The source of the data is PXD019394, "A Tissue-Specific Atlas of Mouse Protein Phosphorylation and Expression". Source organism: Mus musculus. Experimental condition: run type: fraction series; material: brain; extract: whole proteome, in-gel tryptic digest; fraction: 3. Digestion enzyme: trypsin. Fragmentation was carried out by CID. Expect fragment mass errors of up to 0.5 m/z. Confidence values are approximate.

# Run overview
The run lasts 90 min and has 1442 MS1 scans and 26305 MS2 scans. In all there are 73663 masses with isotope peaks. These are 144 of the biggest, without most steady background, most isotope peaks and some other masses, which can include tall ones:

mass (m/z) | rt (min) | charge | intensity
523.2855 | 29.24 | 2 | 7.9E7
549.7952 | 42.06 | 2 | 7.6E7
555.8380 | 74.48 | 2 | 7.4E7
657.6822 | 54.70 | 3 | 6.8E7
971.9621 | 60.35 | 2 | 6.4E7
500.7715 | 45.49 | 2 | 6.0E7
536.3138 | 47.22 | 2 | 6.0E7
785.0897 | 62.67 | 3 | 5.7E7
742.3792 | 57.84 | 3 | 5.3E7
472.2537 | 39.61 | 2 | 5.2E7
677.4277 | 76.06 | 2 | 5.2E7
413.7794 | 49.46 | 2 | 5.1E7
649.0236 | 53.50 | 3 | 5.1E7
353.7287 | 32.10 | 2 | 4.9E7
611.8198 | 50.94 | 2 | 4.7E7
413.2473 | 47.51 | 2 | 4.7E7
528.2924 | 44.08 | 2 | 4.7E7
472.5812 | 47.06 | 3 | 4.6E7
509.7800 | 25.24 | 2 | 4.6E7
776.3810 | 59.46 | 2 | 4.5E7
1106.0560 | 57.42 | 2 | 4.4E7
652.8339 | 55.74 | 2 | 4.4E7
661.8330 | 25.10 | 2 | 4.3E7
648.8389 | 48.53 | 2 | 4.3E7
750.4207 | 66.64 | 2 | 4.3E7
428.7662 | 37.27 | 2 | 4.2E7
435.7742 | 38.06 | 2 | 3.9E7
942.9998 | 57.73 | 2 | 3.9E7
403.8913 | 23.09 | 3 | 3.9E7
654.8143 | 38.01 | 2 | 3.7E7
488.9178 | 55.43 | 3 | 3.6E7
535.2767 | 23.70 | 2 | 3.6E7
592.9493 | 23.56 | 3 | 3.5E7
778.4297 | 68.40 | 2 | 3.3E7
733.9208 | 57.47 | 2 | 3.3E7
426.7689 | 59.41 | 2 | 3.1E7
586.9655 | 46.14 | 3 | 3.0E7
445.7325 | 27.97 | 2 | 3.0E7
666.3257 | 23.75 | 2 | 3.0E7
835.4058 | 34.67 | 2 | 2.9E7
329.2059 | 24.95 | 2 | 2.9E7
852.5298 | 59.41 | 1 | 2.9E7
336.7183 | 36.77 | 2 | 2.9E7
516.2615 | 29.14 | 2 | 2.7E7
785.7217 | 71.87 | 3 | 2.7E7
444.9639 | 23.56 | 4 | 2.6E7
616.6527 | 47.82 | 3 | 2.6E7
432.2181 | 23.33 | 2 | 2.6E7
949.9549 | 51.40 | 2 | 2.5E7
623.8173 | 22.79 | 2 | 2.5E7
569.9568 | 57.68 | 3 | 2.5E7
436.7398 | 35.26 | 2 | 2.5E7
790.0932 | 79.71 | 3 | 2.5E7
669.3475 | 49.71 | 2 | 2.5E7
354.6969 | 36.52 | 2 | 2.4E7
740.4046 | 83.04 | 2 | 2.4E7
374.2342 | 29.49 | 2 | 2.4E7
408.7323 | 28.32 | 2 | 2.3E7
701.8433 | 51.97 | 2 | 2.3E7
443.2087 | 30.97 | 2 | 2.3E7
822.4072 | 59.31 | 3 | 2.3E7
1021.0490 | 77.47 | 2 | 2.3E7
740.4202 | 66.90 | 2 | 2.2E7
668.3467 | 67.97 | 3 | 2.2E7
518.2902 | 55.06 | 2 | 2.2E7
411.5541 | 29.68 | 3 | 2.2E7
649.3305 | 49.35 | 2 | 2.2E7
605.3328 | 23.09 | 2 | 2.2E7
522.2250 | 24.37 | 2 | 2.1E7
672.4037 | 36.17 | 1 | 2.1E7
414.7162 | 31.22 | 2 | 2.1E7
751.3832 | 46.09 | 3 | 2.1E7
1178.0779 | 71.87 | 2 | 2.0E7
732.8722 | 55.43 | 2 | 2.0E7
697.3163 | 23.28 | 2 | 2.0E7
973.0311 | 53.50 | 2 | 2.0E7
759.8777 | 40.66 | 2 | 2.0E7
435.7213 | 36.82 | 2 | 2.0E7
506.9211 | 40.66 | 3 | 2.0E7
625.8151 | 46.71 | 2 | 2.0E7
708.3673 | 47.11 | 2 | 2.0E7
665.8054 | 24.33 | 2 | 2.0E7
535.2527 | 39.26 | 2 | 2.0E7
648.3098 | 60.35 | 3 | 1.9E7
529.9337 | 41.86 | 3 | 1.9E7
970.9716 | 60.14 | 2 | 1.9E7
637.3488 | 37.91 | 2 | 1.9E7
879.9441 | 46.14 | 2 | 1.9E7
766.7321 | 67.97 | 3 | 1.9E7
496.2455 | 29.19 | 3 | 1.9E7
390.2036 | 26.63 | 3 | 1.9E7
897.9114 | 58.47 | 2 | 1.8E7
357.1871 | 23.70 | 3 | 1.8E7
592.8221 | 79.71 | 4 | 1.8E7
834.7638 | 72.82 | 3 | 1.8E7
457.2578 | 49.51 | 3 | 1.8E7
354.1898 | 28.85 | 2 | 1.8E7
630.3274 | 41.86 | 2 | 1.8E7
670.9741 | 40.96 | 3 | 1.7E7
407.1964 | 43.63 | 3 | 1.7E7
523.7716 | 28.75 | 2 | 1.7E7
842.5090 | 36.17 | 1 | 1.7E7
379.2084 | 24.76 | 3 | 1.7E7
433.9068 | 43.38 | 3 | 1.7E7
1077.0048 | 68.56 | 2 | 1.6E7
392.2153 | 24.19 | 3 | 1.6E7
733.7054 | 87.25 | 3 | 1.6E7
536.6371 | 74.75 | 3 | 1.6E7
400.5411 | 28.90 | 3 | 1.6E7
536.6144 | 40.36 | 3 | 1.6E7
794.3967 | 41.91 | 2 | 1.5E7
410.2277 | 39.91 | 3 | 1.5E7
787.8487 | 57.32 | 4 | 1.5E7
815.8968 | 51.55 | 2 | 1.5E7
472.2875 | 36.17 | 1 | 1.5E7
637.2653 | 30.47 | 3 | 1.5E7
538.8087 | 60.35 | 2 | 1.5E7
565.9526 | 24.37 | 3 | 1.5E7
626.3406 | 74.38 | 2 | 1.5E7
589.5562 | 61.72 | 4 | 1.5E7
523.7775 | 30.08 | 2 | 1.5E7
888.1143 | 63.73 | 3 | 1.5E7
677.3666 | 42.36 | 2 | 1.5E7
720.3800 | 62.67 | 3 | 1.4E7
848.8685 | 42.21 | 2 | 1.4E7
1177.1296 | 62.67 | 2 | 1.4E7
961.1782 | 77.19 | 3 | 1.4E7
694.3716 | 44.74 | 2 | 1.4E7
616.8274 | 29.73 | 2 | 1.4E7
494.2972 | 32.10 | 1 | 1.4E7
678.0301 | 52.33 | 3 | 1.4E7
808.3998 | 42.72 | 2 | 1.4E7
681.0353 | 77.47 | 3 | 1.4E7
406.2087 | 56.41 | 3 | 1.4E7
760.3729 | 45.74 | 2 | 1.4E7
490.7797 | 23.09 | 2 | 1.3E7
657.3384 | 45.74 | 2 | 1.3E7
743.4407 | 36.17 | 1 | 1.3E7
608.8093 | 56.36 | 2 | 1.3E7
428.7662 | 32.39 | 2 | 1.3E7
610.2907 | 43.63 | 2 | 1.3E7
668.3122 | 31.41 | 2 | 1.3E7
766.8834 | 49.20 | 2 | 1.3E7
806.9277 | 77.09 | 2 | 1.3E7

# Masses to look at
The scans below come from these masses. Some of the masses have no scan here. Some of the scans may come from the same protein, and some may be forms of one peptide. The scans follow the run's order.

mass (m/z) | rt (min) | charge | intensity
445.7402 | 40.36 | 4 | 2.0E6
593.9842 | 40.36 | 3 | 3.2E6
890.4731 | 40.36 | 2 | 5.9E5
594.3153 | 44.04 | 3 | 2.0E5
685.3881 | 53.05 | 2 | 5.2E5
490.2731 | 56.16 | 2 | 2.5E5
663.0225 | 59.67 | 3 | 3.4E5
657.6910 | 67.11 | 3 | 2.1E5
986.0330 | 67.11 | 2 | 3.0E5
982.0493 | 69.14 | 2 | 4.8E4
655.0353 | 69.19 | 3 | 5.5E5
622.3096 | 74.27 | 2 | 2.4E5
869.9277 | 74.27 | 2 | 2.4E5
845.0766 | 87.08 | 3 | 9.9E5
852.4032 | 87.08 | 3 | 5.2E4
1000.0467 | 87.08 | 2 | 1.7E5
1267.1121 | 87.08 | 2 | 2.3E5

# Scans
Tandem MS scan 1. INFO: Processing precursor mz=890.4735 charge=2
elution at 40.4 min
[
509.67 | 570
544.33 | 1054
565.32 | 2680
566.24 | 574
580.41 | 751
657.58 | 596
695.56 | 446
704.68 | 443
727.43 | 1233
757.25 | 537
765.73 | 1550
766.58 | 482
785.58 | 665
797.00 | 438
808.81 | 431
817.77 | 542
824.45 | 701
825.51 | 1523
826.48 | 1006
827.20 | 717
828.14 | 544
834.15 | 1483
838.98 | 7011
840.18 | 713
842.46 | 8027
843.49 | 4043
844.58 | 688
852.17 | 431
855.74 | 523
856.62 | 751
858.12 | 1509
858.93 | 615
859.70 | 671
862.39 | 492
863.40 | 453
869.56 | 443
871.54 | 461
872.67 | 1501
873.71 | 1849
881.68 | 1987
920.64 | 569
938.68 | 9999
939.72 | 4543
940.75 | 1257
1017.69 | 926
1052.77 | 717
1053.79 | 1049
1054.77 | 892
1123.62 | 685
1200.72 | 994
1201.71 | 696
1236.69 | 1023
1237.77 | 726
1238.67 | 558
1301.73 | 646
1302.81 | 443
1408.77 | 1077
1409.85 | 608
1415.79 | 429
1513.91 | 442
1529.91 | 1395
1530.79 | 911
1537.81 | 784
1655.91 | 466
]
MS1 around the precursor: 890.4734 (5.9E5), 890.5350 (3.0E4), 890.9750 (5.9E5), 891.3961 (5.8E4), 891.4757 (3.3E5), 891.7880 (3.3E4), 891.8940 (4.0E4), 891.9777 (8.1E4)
Peptide matches: {"IHNNTFDPALIGDKPK": 0.99}
From: MAP kinase-activating death domain protein (Madd, Q80U28)
Peak identities:
y5 544.33
b5 580.41
y6 657.58
b6 727.43
y14++ 765.73
b7-H2O 824.45
b7-NH3 825.51
b7-NH3 M+1 826.48
y15++ 834.15
b7 842.46
b7 M+1 843.49
parent-H2O++ 881.68
y9-H2O 920.64
y9 938.68
y9 M+1 939.72
y10 1053.79
y10 M+1 1054.77
b10 1123.62
y11 1200.72
y11 M+1 1201.71
b11 1236.69
b11 M+1 1237.77
y12 1301.73
y12 M+1 1302.81
b13 1408.77
b13 M+1 1409.85
y13 1415.79
y14 1529.91
y14 M+1 1530.79

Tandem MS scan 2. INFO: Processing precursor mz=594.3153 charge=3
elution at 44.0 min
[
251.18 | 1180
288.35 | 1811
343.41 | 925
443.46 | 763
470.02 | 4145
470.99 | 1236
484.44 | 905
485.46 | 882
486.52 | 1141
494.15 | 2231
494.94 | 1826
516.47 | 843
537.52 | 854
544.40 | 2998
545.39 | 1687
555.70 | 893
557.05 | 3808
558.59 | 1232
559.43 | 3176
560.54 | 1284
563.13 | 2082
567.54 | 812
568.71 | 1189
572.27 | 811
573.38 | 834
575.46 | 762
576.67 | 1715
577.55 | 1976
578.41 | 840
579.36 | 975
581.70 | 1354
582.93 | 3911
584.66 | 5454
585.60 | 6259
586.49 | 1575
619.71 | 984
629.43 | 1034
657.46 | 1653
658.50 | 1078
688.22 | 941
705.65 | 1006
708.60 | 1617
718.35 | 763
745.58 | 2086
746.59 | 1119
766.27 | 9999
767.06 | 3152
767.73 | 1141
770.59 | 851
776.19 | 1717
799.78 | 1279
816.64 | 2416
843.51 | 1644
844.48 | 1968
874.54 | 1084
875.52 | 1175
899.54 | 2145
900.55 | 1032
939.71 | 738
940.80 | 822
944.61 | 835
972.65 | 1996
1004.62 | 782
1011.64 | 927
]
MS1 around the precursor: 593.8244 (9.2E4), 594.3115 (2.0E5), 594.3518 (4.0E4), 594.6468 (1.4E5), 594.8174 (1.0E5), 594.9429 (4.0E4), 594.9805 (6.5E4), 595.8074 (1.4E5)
Peptide matches: {"IHN[Deamidated]NTFDPALIGDKPK": 0.55, "IHNN[Deamidated]TFDPALIGDKPK": 0.40}
From: MAP kinase-activating death domain protein (Madd, Q80U28)
Peak identities (best match):
b2 251.18
y9++ 470.02
y5 544.40
y15+++ 557.05
b10++ 563.13
b11++ 619.71
y6 657.46
b13++ 705.65
y13++ 708.60
y14++ 766.27
y7 770.59
b7 843.51
b9 1011.64

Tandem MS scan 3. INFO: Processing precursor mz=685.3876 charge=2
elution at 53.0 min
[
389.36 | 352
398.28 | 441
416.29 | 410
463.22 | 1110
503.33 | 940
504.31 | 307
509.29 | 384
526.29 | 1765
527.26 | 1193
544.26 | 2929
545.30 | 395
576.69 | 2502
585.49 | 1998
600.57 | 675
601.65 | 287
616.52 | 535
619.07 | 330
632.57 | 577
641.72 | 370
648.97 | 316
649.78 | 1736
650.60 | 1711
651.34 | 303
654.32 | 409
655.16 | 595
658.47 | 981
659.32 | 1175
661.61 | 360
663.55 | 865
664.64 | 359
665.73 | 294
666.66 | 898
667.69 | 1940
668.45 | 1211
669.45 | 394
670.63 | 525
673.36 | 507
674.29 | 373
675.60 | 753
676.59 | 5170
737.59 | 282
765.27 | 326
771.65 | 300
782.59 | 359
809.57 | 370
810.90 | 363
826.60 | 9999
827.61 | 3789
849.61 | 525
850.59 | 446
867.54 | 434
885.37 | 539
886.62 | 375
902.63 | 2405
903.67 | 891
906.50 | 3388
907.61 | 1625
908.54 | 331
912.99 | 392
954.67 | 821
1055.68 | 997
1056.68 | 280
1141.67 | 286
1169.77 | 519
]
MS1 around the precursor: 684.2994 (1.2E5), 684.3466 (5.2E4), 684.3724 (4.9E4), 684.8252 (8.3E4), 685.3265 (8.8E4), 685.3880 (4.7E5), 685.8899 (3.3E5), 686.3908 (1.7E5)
Peptide matches: {"SLNTQPILNLEK": 0.99}
From: MAP kinase-activating death domain protein (Madd, Q80U28)
Peak identities:
y3 389.36
b4-H2O 398.28
b4 416.29
y4 503.33
y4 M+1 504.31
b5-H2O 526.29
b5 544.26
b5 M+1 545.30
y10++ 585.49
y5 616.52
parent-H2O++ 676.59
y7-NH3 809.57
y7 826.60
y7 M+1 827.61
b8-H2O 849.61
b8 867.54
y8 954.67
y9 1055.68
y9 M+1 1056.68
y10 1169.77

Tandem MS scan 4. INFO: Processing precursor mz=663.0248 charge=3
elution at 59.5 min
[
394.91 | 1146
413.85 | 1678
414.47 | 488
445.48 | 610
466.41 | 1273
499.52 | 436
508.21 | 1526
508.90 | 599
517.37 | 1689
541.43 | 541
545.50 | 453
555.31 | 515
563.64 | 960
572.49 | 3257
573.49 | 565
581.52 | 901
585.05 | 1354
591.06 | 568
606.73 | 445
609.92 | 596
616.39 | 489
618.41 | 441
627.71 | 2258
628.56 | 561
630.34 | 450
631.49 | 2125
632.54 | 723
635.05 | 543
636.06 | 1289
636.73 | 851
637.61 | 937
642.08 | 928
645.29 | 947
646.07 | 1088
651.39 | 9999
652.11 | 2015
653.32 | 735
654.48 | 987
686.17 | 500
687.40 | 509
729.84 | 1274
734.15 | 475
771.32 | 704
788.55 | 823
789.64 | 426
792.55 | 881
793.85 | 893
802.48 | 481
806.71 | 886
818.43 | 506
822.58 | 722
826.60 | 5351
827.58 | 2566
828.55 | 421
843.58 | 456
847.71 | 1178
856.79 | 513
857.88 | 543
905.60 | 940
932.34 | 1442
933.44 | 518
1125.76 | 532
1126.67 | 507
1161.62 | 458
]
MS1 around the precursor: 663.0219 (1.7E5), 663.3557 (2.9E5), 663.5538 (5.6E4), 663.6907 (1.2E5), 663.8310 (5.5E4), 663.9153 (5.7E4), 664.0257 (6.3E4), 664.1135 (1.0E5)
Against scan 3, this peptide measures about 617.29 Da heavier. The peaks in common include that scan's y5 and y7. Moved by the same mass: scan 3's b5 to 1161.62 (b11 here).
Peptide matches: {"QALASM[Oxidation]SLNTQPILNLEK": 0.90}
From: MAP kinase-activating death domain protein (Madd, Q80U28)
Peak identities:
y7++ 413.85
b10++ 517.37
b11-H2O++ 572.49
b11++ 581.52
y5 616.39
b6 618.41
y11++ 642.08
b7-H2O 687.40
y14++ 802.48
b8 818.43
y7 826.60
y7 M+1 827.58
b16-H2O++ 847.71
b9 932.34
b9 M+1 933.44
b11 1161.62

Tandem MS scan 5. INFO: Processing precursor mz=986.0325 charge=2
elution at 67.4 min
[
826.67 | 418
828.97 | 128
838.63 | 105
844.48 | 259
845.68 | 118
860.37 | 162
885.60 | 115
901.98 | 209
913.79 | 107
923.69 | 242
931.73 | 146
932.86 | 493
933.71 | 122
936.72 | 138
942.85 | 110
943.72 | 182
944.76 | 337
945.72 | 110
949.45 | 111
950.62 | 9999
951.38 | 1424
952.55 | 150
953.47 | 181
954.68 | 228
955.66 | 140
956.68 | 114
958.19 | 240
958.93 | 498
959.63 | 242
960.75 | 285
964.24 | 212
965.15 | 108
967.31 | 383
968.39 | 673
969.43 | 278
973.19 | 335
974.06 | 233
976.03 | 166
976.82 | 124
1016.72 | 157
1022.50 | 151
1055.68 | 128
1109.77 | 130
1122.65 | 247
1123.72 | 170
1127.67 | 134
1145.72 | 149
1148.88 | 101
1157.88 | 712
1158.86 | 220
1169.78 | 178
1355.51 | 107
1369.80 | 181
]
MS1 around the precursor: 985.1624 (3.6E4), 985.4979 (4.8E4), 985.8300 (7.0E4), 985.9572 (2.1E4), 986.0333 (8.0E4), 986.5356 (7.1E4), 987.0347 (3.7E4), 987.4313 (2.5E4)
Peptide matches: {"QALASMSLNTQPILNLEK": 0.90}
From: MAP kinase-activating death domain protein (Madd, Q80U28)
Peak identities:
y7 826.67
y8 954.68
y8 M+1 955.66

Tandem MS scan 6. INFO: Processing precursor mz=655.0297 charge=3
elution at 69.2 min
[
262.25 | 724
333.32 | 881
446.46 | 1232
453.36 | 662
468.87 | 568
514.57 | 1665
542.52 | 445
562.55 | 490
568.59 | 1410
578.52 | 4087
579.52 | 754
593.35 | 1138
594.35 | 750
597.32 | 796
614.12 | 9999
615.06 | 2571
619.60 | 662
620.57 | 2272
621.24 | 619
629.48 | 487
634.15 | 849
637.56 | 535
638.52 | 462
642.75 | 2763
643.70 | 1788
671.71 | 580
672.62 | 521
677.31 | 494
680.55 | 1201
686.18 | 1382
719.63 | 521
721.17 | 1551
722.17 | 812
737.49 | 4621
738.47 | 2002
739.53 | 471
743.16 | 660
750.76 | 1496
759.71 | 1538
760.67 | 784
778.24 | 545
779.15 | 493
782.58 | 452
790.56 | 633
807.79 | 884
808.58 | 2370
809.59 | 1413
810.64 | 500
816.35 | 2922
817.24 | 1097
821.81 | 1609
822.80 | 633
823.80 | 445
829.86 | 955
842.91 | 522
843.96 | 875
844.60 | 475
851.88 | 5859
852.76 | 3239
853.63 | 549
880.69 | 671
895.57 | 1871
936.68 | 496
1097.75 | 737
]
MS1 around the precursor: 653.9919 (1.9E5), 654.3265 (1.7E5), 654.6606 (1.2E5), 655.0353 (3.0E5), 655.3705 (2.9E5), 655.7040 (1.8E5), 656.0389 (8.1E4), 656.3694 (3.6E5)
Peptide matches: {"LFPRPVVAFQAGSFLASR": 0.90}
From: MAP kinase-activating death domain protein (Madd, Q80U28)
Peak identities:
y2 262.25
y3 333.32
y4 446.46
y9++ 468.87
b9++ or b4 514.57
y10++ 542.52
y16+++ 568.59
b11++ 614.12
b12++ 642.75
y6 680.55
b13++ 686.18
y7 737.49
y7 M+1 738.47
b14-H2O++ 750.76
b14++ 759.71
y8-H2O 790.56
y8 808.58
b15++ 816.35
b16++ or y16++ 851.88
b8 880.69
y9 936.68

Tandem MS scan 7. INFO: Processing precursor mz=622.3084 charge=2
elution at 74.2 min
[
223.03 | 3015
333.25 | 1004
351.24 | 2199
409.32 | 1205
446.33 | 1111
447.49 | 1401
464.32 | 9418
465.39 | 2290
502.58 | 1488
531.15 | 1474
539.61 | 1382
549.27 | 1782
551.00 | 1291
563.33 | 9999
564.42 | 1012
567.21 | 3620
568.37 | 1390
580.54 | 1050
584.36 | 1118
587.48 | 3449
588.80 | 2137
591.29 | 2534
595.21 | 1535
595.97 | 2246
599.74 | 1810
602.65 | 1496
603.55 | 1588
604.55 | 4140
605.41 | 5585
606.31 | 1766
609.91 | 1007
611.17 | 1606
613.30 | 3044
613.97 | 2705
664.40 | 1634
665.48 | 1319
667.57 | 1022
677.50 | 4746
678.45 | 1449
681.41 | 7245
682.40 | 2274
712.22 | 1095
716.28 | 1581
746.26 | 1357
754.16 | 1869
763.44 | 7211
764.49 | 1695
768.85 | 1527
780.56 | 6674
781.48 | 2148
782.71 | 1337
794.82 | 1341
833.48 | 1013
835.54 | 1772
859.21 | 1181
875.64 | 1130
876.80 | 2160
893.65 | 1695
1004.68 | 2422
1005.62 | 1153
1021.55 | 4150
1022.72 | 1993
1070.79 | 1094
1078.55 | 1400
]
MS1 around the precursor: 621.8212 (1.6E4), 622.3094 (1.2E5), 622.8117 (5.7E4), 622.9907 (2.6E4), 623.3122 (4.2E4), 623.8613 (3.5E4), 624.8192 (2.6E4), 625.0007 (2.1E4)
Peptide matches: {"FFNSANVLQGF": 0.99}
From: MAP kinase-activating death domain protein (Madd, Q80U28)
Peak identities:
y2 223.03
y3-H2O 333.25
y3 351.24
b3 409.32
y4-H2O 446.33
y4 464.32
y4 M+1 465.39
b5-H2O 549.27
y5 563.33
y5 M+1 564.42
b5 567.21
b5 M+1 568.37
parent-H2O++ 613.30
b6-NH3 664.40
y6 677.50
y6 M+1 678.45
b6 681.41
b6 M+1 682.40
b7-NH3 763.44
b7-NH3 M+1 764.49
b7 780.56
b7 M+1 781.48
y8 835.54
b8 893.65
b9 1021.55
b9 M+1 1022.72
b10 1078.55

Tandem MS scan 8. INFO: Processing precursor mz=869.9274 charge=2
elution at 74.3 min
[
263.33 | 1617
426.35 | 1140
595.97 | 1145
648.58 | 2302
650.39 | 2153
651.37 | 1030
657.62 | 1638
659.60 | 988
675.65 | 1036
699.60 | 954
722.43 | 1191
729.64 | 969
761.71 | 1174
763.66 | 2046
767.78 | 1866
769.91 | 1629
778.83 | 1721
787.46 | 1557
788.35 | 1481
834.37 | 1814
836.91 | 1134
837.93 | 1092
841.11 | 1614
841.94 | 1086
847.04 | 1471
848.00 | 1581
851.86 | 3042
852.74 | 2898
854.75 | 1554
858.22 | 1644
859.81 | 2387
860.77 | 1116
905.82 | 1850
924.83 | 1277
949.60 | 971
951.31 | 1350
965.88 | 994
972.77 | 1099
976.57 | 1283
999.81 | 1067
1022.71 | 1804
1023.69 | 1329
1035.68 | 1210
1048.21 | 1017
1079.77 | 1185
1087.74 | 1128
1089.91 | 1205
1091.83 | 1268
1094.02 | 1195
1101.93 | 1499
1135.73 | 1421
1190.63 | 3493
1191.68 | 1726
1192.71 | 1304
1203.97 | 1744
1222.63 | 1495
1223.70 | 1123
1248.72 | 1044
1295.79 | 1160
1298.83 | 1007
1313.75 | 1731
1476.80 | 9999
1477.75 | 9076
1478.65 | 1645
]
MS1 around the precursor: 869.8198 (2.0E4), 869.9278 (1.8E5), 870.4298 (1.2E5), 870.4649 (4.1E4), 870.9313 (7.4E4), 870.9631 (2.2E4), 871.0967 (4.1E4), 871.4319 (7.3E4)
Peptide matches: {"NSTLTSLC[Carbamidomethyl]VLSHYPF": 0.99}
From: MAP kinase-activating death domain protein (Madd, Q80U28)
Peak identities:
y2 263.33
y3 426.35
y5 650.39
y5 M+1 651.37
b7-H2O 699.60
y6 763.66
b9 976.57
y8 1022.71
y8 M+1 1023.69
y9 1135.73
y10 1222.63
y10 M+1 1223.70
b12-H2O 1295.79
b12 1313.75
b13 1476.80
b13 M+1 1477.75

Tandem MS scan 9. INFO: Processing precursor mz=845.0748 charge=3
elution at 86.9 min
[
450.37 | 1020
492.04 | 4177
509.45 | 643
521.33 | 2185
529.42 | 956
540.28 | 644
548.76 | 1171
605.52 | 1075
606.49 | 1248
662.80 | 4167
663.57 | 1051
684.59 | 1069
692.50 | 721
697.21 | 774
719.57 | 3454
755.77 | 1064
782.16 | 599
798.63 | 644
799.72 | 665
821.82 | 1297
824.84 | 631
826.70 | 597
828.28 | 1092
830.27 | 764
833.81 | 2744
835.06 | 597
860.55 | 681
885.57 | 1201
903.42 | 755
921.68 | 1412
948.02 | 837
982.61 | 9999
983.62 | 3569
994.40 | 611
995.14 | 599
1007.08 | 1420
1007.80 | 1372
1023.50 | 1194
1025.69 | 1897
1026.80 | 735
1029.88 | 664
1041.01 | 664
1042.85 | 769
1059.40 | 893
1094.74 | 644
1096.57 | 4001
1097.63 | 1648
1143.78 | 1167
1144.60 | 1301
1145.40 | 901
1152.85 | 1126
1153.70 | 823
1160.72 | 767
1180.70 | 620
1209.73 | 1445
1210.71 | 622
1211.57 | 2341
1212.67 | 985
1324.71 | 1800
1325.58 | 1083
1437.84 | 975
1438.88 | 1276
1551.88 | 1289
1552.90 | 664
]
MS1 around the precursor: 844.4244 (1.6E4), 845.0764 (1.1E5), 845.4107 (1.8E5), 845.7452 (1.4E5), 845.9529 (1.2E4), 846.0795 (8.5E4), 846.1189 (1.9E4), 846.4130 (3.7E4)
Peptide matches: {"TQAVEYFGEWILNPSNYAFQR": 0.99}
From: MAP kinase-activating death domain protein (Madd, Q80U28)
Peak identities:
y3 450.37
y8++ 492.04
y4 521.33
b5 529.42
y10++ 605.52
b10++ 606.49
b11++ 662.80
y5 684.59
b6 692.50
b12++ 719.57
y6 798.63
y7 885.57
y15++ 921.68
y8 982.61
y8 M+1 983.62
b17++ 1007.08
b9 1025.69
b9 M+1 1026.80
b18++ 1042.85
y9 1096.57
y9 M+1 1097.63
y19-H2O++ 1143.78
y19++ 1152.85
y10 1209.73
y10 M+1 1210.71
b10 1211.57
b10 M+1 1212.67
b11 1324.71
b11 M+1 1325.58
b12 1437.84
b13 1551.88
b13 M+1 1552.90

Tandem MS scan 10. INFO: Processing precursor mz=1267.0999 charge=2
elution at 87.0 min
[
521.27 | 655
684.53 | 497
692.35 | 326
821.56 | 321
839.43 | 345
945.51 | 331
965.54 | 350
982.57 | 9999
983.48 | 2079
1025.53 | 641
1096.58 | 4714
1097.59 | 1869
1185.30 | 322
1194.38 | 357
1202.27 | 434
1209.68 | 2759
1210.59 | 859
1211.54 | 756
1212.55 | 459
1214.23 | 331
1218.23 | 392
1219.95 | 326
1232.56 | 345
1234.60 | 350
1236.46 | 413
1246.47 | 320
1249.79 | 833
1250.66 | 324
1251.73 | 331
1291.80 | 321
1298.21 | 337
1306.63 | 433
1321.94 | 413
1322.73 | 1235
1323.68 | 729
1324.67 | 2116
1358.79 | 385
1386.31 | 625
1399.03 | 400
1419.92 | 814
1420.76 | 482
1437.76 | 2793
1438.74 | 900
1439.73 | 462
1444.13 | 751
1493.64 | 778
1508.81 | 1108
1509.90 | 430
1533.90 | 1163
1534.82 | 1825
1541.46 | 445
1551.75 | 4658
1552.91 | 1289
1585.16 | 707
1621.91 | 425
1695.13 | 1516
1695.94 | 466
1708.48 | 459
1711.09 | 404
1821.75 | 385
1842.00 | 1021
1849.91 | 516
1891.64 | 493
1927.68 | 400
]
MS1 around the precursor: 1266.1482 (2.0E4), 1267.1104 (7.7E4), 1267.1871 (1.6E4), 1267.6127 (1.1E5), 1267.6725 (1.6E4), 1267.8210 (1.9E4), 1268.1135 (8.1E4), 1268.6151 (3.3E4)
Same neutral mass as scan 9, at another charge and at about the same time. Shared peaks include scan 9's b11, b12, b13, y4, y5, y8, y9 and y10.
Peptide matches: {"TQAVEYFGEWILNPSNYAFQR": 0.90}
From: MAP kinase-activating death domain protein (Madd, Q80U28)
Peak identities:
y4 521.27
y5 684.53
b6 692.35
b7-H2O 821.56
b7 839.43
y8-NH3 965.54
y8 982.57
y8 M+1 983.48
b9 1025.53
y9 1096.58
y9 M+1 1097.59
y10 1209.68
y10 M+1 1210.59
b10 1211.54
b10 M+1 1212.55
b11-H2O 1306.63
y11 1322.73
y11 M+1 1323.68
b11 1324.67
b12 1437.76
b12 M+1 1438.74
y12 1508.81
y12 M+1 1509.90
b13-H2O 1533.90
b13-NH3 1534.82
b13 1551.75
b13 M+1 1552.91
y15 1842.00
b16 1849.91

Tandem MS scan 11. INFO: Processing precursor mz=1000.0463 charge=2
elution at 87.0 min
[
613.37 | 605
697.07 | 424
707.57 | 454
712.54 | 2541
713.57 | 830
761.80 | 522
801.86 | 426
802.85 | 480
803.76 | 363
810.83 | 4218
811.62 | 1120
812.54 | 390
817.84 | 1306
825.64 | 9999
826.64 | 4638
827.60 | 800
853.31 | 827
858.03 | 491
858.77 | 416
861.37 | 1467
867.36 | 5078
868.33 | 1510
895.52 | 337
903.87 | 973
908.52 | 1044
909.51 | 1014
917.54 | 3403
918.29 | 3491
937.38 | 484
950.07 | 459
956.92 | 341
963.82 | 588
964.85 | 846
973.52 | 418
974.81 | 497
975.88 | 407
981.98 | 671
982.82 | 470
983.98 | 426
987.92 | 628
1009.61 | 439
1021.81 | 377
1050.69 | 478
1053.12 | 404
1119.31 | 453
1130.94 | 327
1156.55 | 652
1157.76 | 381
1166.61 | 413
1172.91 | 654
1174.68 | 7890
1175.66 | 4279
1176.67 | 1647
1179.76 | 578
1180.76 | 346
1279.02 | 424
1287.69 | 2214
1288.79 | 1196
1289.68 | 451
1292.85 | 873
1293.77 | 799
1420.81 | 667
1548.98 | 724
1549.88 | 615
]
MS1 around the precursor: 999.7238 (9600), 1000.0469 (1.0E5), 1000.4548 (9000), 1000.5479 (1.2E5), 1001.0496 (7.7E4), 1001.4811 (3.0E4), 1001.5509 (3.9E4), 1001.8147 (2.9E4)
Peptide matches: {"RVDIEVLPQELQQALTF": 0.99}
From: MAP kinase-activating death domain protein (Madd, Q80U28)
Peak identities:
b5 613.37
y6 707.57
b6 712.54
b6 M+1 713.57
b14++ 810.83
b7 825.64
b7 M+1 826.64
b15++ 867.36
b16++ 917.54
b9 1050.69
y10 1174.68
y10 M+1 1175.66
b10 1179.76
b10 M+1 1180.76
y11 1287.69
y11 M+1 1288.79
b11 1292.85
b11 M+1 1293.77
b12 1420.81
b13 1548.98
b13 M+1 1549.88

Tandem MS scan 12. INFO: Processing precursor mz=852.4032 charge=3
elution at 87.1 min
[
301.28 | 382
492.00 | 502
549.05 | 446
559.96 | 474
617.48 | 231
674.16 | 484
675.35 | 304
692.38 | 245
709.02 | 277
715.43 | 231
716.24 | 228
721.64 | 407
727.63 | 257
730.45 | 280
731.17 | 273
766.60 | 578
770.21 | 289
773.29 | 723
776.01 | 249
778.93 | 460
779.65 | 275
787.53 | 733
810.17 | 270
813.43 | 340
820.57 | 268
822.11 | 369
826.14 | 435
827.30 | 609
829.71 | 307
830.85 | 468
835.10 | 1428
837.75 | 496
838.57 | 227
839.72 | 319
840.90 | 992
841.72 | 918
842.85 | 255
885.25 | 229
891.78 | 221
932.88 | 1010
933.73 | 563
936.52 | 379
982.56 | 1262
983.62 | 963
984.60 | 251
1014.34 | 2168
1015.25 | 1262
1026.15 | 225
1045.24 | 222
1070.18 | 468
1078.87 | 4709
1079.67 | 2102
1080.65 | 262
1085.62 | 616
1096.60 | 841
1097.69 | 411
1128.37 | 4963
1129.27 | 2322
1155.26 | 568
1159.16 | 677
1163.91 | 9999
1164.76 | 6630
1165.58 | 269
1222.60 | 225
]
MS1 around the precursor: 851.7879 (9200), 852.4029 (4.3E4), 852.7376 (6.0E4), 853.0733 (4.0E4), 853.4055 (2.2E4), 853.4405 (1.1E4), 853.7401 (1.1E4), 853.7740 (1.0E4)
Against scan 9, this peptide measures about 21.99 Da heavier. Recurring here: scan 9's b6, y8 and y9. Shifted by that mass, divided by the ion's charge: that scan's b12++ to 730.45, y15++ to 932.88, y19++ to 1163.91.
Peptide matches: {"TQAVEYFGEWILNPSNYAFQR with a sodium ion in place of a proton (+21.982 Da); the site is not settled": 0.90}
From: MAP kinase-activating death domain protein (Madd, Q80U28)
Peak identities:
b3 301.28
b6 692.38
b12++ 730.45
b13++ 787.53
y15++ 932.88
b16++ 936.52
y8 982.56
y8 M+1 983.62
y16++ 1014.34
y17++ 1078.87
y9 1096.60
y9 M+1 1097.69
y18++ 1128.37
y19++ 1163.91

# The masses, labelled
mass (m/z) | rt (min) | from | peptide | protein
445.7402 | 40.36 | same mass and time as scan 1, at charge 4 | IHNNTFDPALIGDKPK | Madd
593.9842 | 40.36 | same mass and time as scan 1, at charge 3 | IHNNTFDPALIGDKPK | Madd
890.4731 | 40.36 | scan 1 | IHNNTFDPALIGDKPK | Madd
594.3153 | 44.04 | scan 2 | IHN[Deamidated]NTFDPALIGDKPK (site uncertain) | Madd
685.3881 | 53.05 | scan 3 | SLNTQPILNLEK | Madd
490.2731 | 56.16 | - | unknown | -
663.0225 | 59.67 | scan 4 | QALASM[Oxidation]SLNTQPILNLEK | Madd
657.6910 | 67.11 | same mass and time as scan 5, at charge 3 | QALASMSLNTQPILNLEK | Madd
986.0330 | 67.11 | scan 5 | QALASMSLNTQPILNLEK | Madd
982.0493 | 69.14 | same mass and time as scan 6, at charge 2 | LFPRPVVAFQAGSFLASR | Madd
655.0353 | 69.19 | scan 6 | LFPRPVVAFQAGSFLASR | Madd
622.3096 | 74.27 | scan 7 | FFNSANVLQGF | Madd
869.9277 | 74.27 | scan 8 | NSTLTSLC[Carbamidomethyl]VLSHYPF | Madd
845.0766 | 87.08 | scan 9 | TQAVEYFGEWILNPSNYAFQR | Madd
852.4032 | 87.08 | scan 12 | TQAVEYFGEWILNPSNYAFQR + a sodium ion in place of a proton (+21.982 Da) (site open) | Madd
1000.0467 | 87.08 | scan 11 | RVDIEVLPQELQQALTF | Madd
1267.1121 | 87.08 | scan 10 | TQAVEYFGEWILNPSNYAFQR | Madd

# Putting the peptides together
- Scans 1, 2, 3, 4, 5, 6, 7, 8, 9, 10, 11 and 12: 8 peptides of MAP kinase-activating death domain protein (Madd, Q80U28). These scans cover residues 170-184, 265-281, 429-446, 495-505, 514-531 and 544-580 of its 1577 residues.